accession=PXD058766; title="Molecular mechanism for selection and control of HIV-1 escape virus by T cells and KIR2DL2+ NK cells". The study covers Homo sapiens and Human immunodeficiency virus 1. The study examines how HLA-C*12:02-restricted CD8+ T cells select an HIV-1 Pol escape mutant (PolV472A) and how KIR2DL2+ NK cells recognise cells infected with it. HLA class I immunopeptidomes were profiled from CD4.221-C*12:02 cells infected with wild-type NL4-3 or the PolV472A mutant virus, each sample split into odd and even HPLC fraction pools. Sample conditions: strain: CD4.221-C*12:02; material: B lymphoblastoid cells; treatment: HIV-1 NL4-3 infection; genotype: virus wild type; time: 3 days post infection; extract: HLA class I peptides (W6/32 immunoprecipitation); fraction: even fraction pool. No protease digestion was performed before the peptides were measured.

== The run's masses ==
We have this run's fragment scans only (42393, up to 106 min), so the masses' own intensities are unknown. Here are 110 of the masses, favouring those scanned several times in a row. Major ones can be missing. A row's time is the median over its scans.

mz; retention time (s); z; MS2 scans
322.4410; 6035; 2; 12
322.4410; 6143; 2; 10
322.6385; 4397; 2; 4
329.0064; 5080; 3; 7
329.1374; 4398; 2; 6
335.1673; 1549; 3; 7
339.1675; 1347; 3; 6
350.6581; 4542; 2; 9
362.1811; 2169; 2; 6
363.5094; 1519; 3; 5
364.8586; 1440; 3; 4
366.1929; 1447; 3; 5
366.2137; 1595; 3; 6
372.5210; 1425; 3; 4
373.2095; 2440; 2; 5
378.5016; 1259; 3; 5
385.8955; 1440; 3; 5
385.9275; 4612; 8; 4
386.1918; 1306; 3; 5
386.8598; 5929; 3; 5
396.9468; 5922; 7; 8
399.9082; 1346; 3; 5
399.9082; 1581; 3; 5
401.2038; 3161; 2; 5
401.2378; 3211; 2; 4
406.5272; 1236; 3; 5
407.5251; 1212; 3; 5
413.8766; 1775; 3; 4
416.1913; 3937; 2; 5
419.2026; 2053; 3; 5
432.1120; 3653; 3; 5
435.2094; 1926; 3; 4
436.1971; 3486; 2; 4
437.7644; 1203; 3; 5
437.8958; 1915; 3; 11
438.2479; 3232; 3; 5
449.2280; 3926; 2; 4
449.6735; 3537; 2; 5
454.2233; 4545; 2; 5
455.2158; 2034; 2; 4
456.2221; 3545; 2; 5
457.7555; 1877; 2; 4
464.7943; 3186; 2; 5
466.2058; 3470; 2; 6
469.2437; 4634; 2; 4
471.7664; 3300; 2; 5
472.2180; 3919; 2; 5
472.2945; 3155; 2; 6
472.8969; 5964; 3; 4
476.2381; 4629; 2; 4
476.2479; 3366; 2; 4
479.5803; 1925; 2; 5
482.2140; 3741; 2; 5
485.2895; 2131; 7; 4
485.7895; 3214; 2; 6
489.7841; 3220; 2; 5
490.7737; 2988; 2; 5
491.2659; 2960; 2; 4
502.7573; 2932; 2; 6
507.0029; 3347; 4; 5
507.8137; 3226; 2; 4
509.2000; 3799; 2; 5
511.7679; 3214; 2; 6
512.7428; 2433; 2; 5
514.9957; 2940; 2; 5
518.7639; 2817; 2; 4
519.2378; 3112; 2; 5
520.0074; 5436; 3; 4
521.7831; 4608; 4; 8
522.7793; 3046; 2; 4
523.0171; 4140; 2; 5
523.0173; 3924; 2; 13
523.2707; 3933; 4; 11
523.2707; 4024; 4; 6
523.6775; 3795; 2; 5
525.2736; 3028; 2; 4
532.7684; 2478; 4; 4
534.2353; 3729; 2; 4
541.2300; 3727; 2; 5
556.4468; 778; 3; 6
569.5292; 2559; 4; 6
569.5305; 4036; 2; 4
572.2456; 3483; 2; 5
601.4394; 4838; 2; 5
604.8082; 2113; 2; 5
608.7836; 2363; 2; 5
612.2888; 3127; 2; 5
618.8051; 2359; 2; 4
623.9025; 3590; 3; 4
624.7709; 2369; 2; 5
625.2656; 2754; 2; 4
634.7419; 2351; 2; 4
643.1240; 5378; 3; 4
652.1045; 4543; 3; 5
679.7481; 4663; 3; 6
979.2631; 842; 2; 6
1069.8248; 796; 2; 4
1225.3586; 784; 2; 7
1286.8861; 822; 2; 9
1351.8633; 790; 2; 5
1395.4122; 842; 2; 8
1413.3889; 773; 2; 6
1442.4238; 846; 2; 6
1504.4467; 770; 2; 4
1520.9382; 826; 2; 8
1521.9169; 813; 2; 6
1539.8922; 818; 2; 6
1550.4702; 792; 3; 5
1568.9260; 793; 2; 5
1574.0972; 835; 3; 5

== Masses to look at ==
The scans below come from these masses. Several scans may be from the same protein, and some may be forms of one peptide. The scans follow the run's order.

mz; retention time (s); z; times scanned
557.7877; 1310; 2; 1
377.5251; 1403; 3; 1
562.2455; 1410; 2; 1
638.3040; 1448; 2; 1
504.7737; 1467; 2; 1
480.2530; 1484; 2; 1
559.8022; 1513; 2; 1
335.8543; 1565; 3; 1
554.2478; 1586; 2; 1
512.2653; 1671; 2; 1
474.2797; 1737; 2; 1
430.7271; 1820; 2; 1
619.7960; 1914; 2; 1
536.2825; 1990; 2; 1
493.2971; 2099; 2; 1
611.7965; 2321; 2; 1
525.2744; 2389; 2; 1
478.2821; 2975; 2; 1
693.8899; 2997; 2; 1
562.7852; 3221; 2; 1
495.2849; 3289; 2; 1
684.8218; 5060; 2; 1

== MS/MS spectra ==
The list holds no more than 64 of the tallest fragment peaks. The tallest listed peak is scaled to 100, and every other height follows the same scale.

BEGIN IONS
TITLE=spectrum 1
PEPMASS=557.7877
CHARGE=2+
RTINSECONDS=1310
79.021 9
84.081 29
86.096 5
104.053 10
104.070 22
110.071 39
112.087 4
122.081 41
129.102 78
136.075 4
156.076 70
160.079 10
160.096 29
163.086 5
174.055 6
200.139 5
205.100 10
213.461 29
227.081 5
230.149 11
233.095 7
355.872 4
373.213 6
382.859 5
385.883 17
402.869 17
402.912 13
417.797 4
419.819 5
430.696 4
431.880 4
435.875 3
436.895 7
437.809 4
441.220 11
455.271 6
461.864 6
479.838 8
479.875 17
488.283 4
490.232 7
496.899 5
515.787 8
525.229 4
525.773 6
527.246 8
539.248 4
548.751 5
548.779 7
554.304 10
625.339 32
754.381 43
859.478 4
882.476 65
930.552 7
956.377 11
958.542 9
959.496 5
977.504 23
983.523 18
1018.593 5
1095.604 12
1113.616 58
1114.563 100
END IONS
Likeliest peptide: MTKEAIREH
Posterior probability: 0.99
Ions assigned: 84.081 = imm(K-NH3), 86.096 = imm(L/I), 104.053 = imm(M), 110.071 = imm(H), 112.087 = imm(R-NH3), 156.076 = y1+, 205.100 = a2+, 233.095 = b2+, 441.220 = y3+, 490.232 = b4+, 548.779 = precursor-H2O++, 554.304 = y4+, 625.339 = y5+, 754.381 = y6+, 882.476 = y7+, 959.496 = b8+, 983.523 = y8+, 1114.563 = precursor+

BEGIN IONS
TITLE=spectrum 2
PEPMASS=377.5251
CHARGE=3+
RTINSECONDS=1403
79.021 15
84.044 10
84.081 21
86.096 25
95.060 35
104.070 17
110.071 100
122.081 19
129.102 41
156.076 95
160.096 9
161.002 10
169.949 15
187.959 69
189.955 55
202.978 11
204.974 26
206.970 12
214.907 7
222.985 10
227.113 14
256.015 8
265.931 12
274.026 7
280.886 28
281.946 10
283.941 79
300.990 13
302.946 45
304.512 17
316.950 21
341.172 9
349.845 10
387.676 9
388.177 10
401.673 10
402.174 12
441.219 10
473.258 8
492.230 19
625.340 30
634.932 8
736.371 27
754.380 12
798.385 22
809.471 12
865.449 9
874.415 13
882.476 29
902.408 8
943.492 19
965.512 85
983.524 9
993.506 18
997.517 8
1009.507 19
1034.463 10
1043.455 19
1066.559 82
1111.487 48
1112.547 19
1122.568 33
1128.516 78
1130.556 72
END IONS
Against scan 1, this peptide measures about 15.99 Da heavier. Recurring here: that scan's y1+, y3+, y5+, y6+, y7+ and y8+.
Likeliest peptide: M[Oxidation]TKEAIREH
Posterior probability: 0.99
Ions assigned: 84.044 = imm(E-H2O), 84.081 = imm(K-NH3), 86.096 = imm(L/I), 110.071 = imm(H), 156.076 = y1+, 441.219 = y3+, 625.340 = y5+, 736.371 = y6-H2O+, 754.380 = y6+, 865.449 = y7-NH3+, 882.476 = y7+, 965.512 = y8-H2O+, 983.524 = y8+, 1130.556 = precursor+

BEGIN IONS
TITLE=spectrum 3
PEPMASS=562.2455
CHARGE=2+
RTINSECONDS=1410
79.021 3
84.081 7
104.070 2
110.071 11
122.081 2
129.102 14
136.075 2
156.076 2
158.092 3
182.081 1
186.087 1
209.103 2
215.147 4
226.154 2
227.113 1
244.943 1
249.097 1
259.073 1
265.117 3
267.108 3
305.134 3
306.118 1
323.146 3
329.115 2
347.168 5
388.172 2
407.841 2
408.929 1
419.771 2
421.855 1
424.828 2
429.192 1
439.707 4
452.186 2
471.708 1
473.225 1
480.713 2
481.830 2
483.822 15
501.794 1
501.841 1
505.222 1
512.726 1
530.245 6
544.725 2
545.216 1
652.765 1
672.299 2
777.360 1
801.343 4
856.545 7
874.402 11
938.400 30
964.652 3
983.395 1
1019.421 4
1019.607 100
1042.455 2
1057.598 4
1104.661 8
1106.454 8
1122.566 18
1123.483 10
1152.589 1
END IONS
Likeliest peptide: NAHESKQM[Oxidation]Y
Posterior probability: 0.99
Ions assigned: 84.081 = imm(K-NH3), 110.071 = imm(H), 136.075 = imm(Y), 158.092 = a2+, 182.081 = y1+, 186.087 = b2+, 265.117 = y2-CH4SO+, 305.134 = b3-H2O+, 306.118 = b3-NH3+, 323.146 = b3+, 329.115 = y2+, 452.186 = b4+, 471.708 = b8++, 473.225 = y8-CH4SO++, 505.222 = y8++, 530.245 = precursor-CH4SO++, 672.299 = y5+, 777.360 = b7-H2O+, 801.343 = y6+, 874.402 = y7-CH4SO+, 938.400 = y7+, 1123.483 = precursor+

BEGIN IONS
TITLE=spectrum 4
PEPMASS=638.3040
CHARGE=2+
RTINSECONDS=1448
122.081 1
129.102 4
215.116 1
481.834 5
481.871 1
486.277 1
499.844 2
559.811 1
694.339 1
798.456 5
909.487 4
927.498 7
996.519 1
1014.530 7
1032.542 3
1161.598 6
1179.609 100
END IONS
Likeliest peptide: not identified

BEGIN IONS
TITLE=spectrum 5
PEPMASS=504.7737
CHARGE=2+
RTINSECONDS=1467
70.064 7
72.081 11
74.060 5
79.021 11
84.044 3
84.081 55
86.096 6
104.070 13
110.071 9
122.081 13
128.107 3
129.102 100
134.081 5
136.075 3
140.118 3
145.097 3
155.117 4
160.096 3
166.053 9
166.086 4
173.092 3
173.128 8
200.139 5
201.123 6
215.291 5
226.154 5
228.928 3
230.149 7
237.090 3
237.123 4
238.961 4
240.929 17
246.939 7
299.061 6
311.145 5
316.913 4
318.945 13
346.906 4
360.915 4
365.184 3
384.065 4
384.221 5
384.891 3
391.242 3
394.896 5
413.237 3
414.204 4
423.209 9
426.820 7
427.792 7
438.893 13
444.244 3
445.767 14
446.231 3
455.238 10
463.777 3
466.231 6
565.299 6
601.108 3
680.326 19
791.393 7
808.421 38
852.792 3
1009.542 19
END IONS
Likeliest peptide: VTKDVTKAM[Oxidation]
Posterior probability: 0.99
Ions assigned: 72.081 = imm(V), 74.060 = imm(T), 84.081 = imm(K-NH3), 166.053 = y1+, 173.092 = y2-CH4SO+, 173.128 = a2+, 201.123 = b2+, 237.090 = y2+, 365.184 = y3+, 444.244 = b4+, 446.231 = y8-H2O++, 455.238 = y8++, 466.231 = y4+, 565.299 = y5+, 680.326 = y6+, 791.393 = y7-NH3+, 808.421 = y7+

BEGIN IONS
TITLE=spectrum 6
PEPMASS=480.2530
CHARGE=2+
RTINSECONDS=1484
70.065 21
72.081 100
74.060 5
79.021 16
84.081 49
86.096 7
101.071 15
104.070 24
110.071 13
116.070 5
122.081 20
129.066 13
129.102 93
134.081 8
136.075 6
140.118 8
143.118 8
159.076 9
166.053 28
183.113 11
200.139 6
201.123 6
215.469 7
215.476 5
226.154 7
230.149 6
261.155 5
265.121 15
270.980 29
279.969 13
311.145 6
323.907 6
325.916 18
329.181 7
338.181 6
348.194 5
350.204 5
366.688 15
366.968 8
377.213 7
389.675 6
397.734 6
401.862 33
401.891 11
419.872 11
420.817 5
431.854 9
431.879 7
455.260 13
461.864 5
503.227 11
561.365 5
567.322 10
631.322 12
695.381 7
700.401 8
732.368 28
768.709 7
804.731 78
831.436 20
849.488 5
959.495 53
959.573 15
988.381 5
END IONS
Likeliest peptide: GAVTKTHVM[Oxidation]
Posterior probability: 0.99
Ions assigned: 72.081 = imm(V), 74.060 = imm(T), 84.081 = imm(K-NH3), 101.071 = a2+, 110.071 = imm(H), 129.066 = b2+, 166.053 = y1+, 200.139 = a3+, 201.123 = y2-CH4SO+, 265.121 = y2+, 329.181 = b4+, 338.181 = y3-CH4SO+, 348.194 = b7++, 366.688 = y6++, 503.227 = y4+, 567.322 = y5-CH4SO+, 631.322 = y5+, 695.381 = b7+, 732.368 = y6+, 831.436 = y7+, 959.495 = precursor+

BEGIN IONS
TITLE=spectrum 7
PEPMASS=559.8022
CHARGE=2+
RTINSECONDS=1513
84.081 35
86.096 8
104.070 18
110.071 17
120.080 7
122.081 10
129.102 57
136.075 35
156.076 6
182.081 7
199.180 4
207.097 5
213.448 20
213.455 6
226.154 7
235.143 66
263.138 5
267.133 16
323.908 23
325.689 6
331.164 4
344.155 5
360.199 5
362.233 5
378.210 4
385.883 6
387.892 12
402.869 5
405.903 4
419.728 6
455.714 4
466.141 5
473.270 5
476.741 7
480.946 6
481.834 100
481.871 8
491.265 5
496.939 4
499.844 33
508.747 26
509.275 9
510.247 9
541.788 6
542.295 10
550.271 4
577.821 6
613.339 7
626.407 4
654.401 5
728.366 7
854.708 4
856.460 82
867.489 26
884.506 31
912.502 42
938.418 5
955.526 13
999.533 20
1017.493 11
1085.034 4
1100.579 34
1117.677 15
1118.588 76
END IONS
Likeliest peptide: YVKDRIHST
Posterior probability: 0.99
Ions assigned: 84.081 = imm(K-NH3), 86.096 = imm(L/I), 110.071 = imm(H), 136.075 = imm(Y), 207.097 = y2+, 235.143 = a2+, 263.138 = b2+, 344.155 = y3+, 419.728 = y7-H2O++, 491.265 = b8-H2O++, 613.339 = y5+, 728.366 = y6+, 856.460 = y7+, 884.506 = a7+, 912.502 = b7+, 955.526 = y8+, 999.533 = b8+, 1118.588 = precursor+

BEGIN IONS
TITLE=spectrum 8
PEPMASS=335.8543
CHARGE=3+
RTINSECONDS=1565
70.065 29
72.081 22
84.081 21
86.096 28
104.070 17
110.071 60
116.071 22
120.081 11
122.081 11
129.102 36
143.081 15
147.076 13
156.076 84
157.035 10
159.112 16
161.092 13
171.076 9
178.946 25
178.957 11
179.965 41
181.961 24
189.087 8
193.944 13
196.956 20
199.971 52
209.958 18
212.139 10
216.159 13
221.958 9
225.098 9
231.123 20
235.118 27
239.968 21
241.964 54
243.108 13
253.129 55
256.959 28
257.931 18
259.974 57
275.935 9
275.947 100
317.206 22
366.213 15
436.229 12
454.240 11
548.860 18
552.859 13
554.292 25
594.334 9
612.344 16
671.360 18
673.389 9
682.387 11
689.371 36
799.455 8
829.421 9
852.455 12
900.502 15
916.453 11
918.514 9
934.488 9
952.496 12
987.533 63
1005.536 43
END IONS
Likeliest peptide: STKHSVIPH
Posterior probability: 0.99
Ions assigned: 70.065 = imm(P), 72.081 = imm(V), 84.081 = imm(K-NH3), 86.096 = imm(L/I), 110.071 = imm(H), 156.076 = y1+, 161.092 = a2+, 171.076 = b2-H2O+, 189.087 = b2+, 235.118 = y2-H2O+, 253.129 = y2+, 366.213 = y3+, 436.229 = b4-H2O+, 454.240 = b4+, 671.360 = y6-H2O+, 689.371 = y6+, 799.455 = y7-H2O+, 900.502 = y8-H2O+, 918.514 = y8+

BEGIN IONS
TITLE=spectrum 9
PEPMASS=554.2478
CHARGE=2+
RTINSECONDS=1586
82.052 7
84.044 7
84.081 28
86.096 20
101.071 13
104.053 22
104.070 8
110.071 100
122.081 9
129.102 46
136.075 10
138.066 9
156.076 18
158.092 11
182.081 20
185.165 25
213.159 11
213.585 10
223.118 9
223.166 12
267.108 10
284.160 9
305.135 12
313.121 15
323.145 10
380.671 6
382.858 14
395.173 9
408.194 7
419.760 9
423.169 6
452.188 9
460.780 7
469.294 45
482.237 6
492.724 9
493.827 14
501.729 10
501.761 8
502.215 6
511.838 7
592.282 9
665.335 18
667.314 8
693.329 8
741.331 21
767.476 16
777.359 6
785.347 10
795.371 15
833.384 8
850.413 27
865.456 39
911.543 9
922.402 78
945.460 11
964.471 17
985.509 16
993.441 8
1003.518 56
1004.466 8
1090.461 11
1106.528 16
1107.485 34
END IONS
Compared with scan 3, the neutral mass is about 16.00 Da lighter. Shared peaks include scan 3's b3+, b4+ and y1+. Shifted by that mass: scan 3's y2+ to 313.121, y6+ to 785.347, y7+ to 922.402.
Likeliest peptide: NAHESKQMY
Posterior probability: 0.99
Ions assigned: 84.044 = imm(E-H2O), 84.081 = imm(K-NH3), 101.071 = imm(Q), 104.053 = imm(M), 110.071 = imm(H), 136.075 = imm(Y), 158.092 = a2+, 182.081 = y1+, 305.135 = b3-H2O+, 313.121 = y2+, 323.145 = b3+, 423.169 = y3-H2O+, 452.188 = b4+, 482.237 = int(HESK), 667.314 = b6+, 777.359 = b7-H2O+, 785.347 = y6+, 795.371 = b7+, 922.402 = y7+, 993.441 = y8+, 1107.485 = precursor+

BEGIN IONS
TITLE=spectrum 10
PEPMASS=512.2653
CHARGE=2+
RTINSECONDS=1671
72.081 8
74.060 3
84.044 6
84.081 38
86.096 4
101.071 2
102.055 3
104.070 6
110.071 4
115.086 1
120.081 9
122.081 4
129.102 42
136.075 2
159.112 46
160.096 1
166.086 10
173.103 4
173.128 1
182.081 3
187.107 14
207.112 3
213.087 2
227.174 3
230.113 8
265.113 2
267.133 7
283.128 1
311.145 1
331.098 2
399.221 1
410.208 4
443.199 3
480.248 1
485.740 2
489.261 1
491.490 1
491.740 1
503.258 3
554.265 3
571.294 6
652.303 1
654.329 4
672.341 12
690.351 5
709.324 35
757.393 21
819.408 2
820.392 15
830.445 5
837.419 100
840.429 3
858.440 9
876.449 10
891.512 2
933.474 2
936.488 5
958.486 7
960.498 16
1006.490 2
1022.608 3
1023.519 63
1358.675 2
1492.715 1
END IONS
Likeliest peptide: SVKGRNDTF
Posterior probability: 0.99
Ions assigned: 72.081 = imm(V), 74.060 = imm(T), 84.081 = imm(K-NH3), 120.081 = imm(F), 159.112 = a2+, 166.086 = y1+, 187.107 = b2+, 267.133 = y2+, 410.208 = y7-H2O++, 443.199 = int(GRND), 503.258 = precursor-H2O++, 652.303 = y5+, 709.324 = y6+, 757.393 = b7+, 819.408 = y7-H2O+, 820.392 = y7-NH3+, 830.445 = a8+, 837.419 = y7+, 840.429 = b8-H2O+, 858.440 = b8+, 936.488 = y8+, 1023.519 = precursor+

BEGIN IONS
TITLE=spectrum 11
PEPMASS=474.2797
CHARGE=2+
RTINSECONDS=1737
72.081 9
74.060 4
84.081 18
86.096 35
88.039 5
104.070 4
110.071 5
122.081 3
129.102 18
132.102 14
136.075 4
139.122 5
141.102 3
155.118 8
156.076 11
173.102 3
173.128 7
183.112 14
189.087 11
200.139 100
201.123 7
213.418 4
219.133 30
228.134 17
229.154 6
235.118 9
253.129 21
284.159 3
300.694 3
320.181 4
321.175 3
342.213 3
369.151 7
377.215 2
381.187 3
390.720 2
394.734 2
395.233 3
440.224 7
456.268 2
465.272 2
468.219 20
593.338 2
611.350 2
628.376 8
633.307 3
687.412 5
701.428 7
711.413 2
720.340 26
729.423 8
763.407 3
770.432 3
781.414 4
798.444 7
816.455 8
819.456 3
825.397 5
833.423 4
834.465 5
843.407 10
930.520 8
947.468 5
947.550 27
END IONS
Likeliest peptide: KAKNSVTSL
Posterior probability: 0.98
Ions assigned: 72.081 = imm(V), 74.060 = imm(T), 84.081 = imm(K-NH3), 86.096 = imm(L/I), 132.102 = y1+, 183.112 = b2-NH3+, 189.087 = int(TS), 200.139 = b2+, 201.123 = y2-H2O+, 219.133 = y2+, 320.181 = y3+, 465.272 = precursor-H2O++, 611.350 = b6-NH3+, 628.376 = b6+, 701.428 = a7+, 711.413 = b7-H2O+, 729.423 = b7+, 798.444 = b8-H2O+, 816.455 = b8+, 819.456 = y8+, 947.550 = precursor+

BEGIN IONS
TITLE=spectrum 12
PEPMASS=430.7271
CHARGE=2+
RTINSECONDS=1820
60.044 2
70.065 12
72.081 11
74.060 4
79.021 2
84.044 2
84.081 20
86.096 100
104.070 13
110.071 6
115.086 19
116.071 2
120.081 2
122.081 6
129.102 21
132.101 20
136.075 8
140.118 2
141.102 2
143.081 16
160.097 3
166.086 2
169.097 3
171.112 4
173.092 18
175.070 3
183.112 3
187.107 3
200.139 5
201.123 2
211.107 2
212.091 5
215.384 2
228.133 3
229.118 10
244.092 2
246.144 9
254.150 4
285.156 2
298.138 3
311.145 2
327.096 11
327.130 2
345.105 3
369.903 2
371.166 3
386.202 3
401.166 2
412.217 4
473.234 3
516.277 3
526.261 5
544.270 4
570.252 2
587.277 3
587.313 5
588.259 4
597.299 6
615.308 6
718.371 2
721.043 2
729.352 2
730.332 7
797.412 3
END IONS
Likeliest peptide: AAKDGTANL
Posterior probability: 0.98
Ions assigned: 74.060 = imm(T), 84.081 = imm(K-NH3), 86.096 = imm(L/I), 115.086 = a2+, 132.101 = y1+, 143.081 = b2+, 173.092 = int(TA), 200.139 = int(AK), 228.133 = y2-H2O+, 229.118 = y2-NH3+, 246.144 = y2+, 254.150 = b3-NH3+, 386.202 = b4+, 516.277 = a6+, 526.261 = b6-H2O+, 544.270 = b6+, 587.313 = a7+, 597.299 = b7-H2O+, 615.308 = b7+, 718.371 = y7+, 729.352 = b8+

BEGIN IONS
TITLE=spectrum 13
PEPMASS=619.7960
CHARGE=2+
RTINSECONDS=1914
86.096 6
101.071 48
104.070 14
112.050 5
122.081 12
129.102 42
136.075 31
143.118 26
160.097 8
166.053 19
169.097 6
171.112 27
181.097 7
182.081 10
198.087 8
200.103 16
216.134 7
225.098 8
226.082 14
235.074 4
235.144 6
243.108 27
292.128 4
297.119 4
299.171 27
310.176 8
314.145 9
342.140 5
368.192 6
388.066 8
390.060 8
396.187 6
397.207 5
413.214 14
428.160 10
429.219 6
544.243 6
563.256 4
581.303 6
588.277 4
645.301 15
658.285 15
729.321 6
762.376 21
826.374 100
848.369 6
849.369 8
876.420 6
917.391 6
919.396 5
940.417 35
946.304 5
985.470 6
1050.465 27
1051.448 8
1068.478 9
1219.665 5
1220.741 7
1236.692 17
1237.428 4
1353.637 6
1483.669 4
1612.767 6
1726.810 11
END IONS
Likeliest peptide: VAQNPANM[Oxidation]SKY
Posterior probability: 0.99
Ions assigned: 101.071 = imm(Q), 136.075 = imm(Y), 143.118 = a2+, 169.097 = int(PA), 171.112 = b2+, 182.081 = y1+, 200.103 = int(AQ), 216.134 = int(SK), 235.074 = int(M[Oxidation]S), 243.108 = int(QN), 299.171 = b3+, 310.176 = y2+, 314.145 = int(AQN), 396.187 = b4-NH3+, 397.207 = y3+, 413.214 = b4+, 544.243 = y4+, 581.303 = b6+, 645.301 = int(PANM[Oxidation]SK), 658.285 = y5+, 729.321 = y6+, 762.376 = y7-CH4SO+, 826.374 = y7+, 876.420 = y8-CH4SO+, 940.417 = y8+, 1050.465 = y9-H2O+, 1051.448 = y9-NH3+, 1068.478 = y9+

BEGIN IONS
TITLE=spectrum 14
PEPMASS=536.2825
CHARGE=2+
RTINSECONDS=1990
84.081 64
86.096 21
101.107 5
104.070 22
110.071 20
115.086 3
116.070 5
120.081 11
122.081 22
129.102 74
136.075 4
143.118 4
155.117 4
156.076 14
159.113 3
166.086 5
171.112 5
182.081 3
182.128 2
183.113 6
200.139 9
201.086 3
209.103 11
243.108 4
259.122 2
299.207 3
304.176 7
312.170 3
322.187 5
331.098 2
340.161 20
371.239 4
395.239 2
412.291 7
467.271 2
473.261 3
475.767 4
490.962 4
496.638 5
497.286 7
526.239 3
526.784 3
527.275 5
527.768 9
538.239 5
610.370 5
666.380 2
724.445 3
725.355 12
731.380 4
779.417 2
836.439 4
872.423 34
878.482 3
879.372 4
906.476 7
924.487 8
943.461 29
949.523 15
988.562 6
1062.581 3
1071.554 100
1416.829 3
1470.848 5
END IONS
Likeliest peptide: KAFSQRSTF
Posterior probability: 0.99
Ions assigned: 84.081 = imm(K-NH3), 101.107 = a1+, 120.081 = imm(F), 166.086 = y1+, 182.128 = b2-H2O+, 183.113 = b2-NH3+, 200.139 = b2+, 527.275 = precursor-H2O++, 527.768 = precursor-NH3++, 725.355 = y6+, 872.423 = y7+, 878.482 = a8+, 906.476 = b8+, 943.461 = y8+, 1071.554 = precursor+

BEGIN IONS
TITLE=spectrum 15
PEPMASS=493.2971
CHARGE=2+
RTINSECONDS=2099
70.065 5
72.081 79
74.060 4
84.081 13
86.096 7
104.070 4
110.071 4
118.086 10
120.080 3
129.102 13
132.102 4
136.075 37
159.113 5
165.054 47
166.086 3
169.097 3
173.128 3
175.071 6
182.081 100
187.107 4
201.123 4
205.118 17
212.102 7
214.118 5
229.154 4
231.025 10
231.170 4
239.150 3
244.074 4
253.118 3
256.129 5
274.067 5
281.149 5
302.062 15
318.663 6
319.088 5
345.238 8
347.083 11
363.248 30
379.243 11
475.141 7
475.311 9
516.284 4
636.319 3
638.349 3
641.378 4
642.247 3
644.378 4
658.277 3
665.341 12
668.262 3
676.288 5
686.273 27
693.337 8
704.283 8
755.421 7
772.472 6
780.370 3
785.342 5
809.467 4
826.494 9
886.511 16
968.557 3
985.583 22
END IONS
Likeliest peptide: VNKKPGMVL
Posterior probability: 0.99
Ions assigned: 70.065 = imm(P), 72.081 = imm(V), 84.081 = imm(K-NH3), 86.096 = imm(L/I), 132.102 = y1+, 214.118 = b2+, 231.170 = y2+, 516.284 = y5+, 644.378 = y6+, 755.421 = b7+, 772.472 = y7+, 886.511 = y8+, 985.583 = precursor+

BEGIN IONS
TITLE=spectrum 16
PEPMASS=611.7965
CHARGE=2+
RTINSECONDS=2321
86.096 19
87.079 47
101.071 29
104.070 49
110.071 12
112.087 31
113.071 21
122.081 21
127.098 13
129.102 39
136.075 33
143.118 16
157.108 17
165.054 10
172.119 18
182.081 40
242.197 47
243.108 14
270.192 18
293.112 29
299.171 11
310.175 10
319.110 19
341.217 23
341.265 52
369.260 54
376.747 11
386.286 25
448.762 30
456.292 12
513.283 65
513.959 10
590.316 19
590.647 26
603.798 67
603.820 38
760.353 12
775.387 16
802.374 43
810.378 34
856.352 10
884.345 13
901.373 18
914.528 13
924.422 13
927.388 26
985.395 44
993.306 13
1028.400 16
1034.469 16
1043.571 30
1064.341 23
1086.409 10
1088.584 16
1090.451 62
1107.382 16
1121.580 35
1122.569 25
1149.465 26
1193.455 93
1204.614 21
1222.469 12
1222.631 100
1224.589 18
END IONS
Relative to scan 13, the neutral mass is about 16.00 Da lighter. Shared peaks include scan 13's b3+, y1+ and y2+. Moved by the same mass: that scan's y7+ to 810.378, y8+ to 924.422.
Likeliest peptide: VAQNPANMSKY
Posterior probability: 0.90
Ions assigned: 101.071 = imm(Q), 136.075 = imm(Y), 143.118 = a2+, 182.081 = y1+, 299.171 = b3+, 310.175 = y2+, 810.378 = y7+, 924.422 = y8+, 1034.469 = y9-H2O+

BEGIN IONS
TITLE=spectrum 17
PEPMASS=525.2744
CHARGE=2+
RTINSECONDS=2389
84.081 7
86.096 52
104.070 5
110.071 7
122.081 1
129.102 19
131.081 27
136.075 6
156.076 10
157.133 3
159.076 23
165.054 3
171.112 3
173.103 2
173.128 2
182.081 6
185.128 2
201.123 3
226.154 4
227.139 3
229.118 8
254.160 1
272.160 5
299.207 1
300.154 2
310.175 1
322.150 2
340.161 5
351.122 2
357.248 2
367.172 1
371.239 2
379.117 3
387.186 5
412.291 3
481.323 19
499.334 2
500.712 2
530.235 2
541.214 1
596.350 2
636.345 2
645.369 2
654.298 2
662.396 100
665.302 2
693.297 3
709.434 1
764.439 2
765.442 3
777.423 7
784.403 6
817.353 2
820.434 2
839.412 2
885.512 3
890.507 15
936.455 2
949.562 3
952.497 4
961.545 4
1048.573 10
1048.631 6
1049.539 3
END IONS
Likeliest peptide: SAAHYYPKL
Posterior probability: 0.90
Ions assigned: 84.081 = imm(K-NH3), 86.096 = imm(L/I), 110.071 = imm(H), 131.081 = a2+, 136.075 = imm(Y), 159.076 = b2+, 357.248 = y3+, 367.172 = b4+, 530.235 = b5+, 665.302 = a6+, 693.297 = b6+, 820.434 = y6+, 1049.539 = precursor+

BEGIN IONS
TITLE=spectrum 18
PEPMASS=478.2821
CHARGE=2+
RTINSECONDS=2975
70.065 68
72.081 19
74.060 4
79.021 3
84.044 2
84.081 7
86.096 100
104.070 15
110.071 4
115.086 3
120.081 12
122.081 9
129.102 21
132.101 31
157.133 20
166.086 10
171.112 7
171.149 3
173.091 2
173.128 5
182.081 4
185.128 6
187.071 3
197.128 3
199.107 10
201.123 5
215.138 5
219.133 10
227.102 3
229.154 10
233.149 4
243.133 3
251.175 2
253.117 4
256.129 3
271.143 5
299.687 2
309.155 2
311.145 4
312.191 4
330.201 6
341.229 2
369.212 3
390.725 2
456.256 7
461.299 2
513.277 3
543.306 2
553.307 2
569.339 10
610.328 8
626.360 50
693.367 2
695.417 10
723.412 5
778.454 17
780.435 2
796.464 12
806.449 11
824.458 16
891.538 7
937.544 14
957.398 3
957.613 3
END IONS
Likeliest peptide: IARDLGPTL
Posterior probability: 0.99
Ions assigned: 70.065 = imm(P), 74.060 = imm(T), 86.096 = imm(L/I), 132.101 = y1+, 157.133 = a2+, 171.112 = int(LG), 185.128 = b2+, 199.107 = int(PT), 215.138 = y2-H2O+, 233.149 = y2+, 256.129 = int(GPT), 312.191 = y3-H2O+, 330.201 = y3+, 341.229 = b3+, 369.212 = y4-H2O+, 456.256 = b4+, 569.339 = b5+, 626.360 = b6+, 695.417 = a7+, 723.412 = b7+, 796.464 = a8+, 806.449 = b8-H2O+, 824.458 = b8+

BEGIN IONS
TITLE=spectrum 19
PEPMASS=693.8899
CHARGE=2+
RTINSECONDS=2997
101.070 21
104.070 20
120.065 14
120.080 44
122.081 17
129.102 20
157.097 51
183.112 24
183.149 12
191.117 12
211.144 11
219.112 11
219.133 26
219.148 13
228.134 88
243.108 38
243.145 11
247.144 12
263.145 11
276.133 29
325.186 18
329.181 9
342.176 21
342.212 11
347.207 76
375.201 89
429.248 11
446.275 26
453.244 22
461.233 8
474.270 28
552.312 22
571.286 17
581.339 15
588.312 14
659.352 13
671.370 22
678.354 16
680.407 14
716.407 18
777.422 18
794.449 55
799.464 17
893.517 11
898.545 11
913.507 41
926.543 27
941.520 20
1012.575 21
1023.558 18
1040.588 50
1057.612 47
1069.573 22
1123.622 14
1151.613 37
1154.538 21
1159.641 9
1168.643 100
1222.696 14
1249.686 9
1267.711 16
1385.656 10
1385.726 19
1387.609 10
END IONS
Likeliest peptide: VGAFVNKPINQVT
Posterior probability: 0.99
Ions assigned: 101.070 = imm(Q), 120.065 = y1+, 120.080 = imm(F), 129.102 = a2+, 157.097 = b2+, 183.149 = int(PI-CO), 191.117 = int(AF-CO), 211.144 = int(PI), 219.112 = int(AF), 219.133 = y2+, 219.148 = int(FV-CO), 228.134 = b3+, 243.108 = int(NQ), 243.145 = int(NK), 247.144 = int(FV), 276.133 = int(GAF), 325.186 = int(PIN), 329.181 = y3-H2O+, 342.176 = int(NQV), 342.212 = int(VNK), 347.207 = a4+, 375.201 = b4+, 446.275 = a5+, 453.244 = int(PINQ), 461.233 = y4+, 474.270 = b5+, 552.312 = int(PINQV), 571.286 = b6-NH3+, 588.312 = b6+, 671.370 = y6+, 716.407 = b7+, 799.464 = y7+, 898.545 = a9+, 913.507 = y8+, 926.543 = b9+, 1012.575 = y9+, 1023.558 = b10-NH3+, 1040.588 = b10+, 1151.613 = b11-NH3+, 1159.641 = y10+, 1168.643 = b11+, 1267.711 = b12+

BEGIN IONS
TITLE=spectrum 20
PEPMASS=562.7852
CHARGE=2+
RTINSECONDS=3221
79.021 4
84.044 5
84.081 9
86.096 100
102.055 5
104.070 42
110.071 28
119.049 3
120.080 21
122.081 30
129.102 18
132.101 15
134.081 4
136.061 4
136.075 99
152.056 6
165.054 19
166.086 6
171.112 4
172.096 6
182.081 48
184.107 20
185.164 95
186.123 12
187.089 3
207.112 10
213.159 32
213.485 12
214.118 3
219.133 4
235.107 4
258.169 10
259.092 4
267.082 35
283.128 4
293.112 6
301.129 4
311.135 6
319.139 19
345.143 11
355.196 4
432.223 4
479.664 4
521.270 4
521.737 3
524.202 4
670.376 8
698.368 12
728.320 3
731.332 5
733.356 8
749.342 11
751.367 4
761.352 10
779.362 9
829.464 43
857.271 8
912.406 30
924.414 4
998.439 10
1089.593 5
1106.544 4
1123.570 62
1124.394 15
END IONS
Likeliest peptide: VIYSTEIHY
Posterior probability: 0.99
Ions assigned: 84.044 = imm(E-H2O), 86.096 = imm(L/I), 102.055 = imm(E), 110.071 = imm(H), 136.075 = imm(Y), 182.081 = y1+, 185.164 = a2+, 213.159 = b2+, 301.129 = y2-H2O+, 319.139 = y2+, 432.223 = y3+, 731.332 = y6-H2O+, 749.342 = y6+, 912.406 = y7+

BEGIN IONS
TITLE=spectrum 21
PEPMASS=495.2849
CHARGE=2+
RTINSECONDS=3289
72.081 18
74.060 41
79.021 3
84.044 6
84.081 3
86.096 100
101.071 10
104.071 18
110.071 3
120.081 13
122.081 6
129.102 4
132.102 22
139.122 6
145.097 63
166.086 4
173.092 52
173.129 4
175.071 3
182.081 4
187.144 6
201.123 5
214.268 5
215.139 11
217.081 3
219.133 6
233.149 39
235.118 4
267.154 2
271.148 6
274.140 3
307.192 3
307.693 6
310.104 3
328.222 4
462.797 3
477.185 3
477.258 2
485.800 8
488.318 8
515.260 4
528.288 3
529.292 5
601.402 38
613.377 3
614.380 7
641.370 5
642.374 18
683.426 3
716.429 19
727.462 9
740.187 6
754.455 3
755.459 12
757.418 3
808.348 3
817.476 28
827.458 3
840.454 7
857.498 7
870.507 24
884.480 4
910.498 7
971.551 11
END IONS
Likeliest peptide: TATDIRVTL
Posterior probability: 0.99
Ions assigned: 72.081 = imm(V), 74.060 = a1+, 86.096 = imm(L/I), 132.102 = y1+, 145.097 = a2+, 173.092 = b2+, 173.129 = int(VT-CO), 201.123 = int(VT), 215.139 = y2-H2O+, 217.081 = int(TD), 233.149 = y2+, 274.140 = b3+, 488.318 = y4+, 601.402 = y5+, 716.429 = y6+, 757.418 = b7+, 817.476 = y7+, 840.454 = b8-H2O+, 870.507 = y8-H2O+

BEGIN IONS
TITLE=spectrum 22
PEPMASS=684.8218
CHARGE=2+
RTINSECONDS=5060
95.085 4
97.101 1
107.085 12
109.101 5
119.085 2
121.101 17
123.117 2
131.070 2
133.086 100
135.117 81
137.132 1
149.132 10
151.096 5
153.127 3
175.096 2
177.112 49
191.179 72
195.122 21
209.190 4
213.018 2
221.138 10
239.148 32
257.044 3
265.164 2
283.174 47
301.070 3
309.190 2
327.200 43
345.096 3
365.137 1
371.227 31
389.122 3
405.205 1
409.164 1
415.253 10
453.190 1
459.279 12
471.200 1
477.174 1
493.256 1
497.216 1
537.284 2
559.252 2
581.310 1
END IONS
Likeliest peptide: unidentified

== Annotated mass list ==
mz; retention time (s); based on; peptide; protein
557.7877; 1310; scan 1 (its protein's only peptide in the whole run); MTKEAIREH; TCEA2 (rests on one peptide)
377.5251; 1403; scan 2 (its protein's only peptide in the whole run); M[Oxidation]TKEAIREH; TCEA2 (rests on one peptide)
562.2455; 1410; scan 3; NAHESKQM[Oxidation]Y; SYNGR2
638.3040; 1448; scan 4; unknown; -
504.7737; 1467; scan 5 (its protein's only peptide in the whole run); VTKDVTKAM[Oxidation]; PFKM (rests on one peptide)
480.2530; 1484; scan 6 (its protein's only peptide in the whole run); GAVTKTHVM[Oxidation]; WASHC1 (or a close relative) (rests on one peptide)
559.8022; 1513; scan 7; YVKDRIHST; GHITM
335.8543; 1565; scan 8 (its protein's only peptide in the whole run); STKHSVIPH; ZNF417 (or a close relative) (rests on one peptide)
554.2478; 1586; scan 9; NAHESKQMY; SYNGR2
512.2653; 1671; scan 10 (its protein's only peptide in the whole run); SVKGRNDTF; QRICH1 (rests on one peptide)
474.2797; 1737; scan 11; KAKNSVTSL; LAMC1
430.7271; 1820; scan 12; AAKDGTANL; ZNF518A
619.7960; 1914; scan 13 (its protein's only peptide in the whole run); VAQNPANM[Oxidation]SKY; ST13P5 (or a close relative) (rests on one peptide)
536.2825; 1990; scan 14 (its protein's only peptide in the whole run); KAFSQRSTF; ZKSCAN7 (rests on one peptide)
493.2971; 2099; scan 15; VNKKPGMVL; ZNF518A
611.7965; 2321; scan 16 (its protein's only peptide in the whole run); VAQNPANMSKY; ST13P5 (or a close relative) (rests on one peptide)
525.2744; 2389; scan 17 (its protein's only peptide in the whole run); SAAHYYPKL; GFOD1 (rests on one peptide)
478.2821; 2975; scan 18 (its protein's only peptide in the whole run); IARDLGPTL; GBA1 (rests on one peptide)
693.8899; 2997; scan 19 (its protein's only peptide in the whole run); VGAFVNKPINQVT; ATG13 (rests on one peptide)
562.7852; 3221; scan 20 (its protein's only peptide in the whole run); VIYSTEIHY; PLAC1 (rests on one peptide)
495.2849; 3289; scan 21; TATDIRVTL; LAMC1
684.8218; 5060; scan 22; unknown; -

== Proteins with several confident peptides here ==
- Scans 11 and 21: 2 peptides of Laminin subunit gamma-1 (LAMC1, P11047). These scans cover residues 245-253 and 1505-1513 of its 1609 residues.
- Scans 12 and 15: 2 peptides of Zinc finger protein 518A (ZNF518A, Q6AHZ1). These scans cover residues 476-484 and 972-980 of its 1483 residues.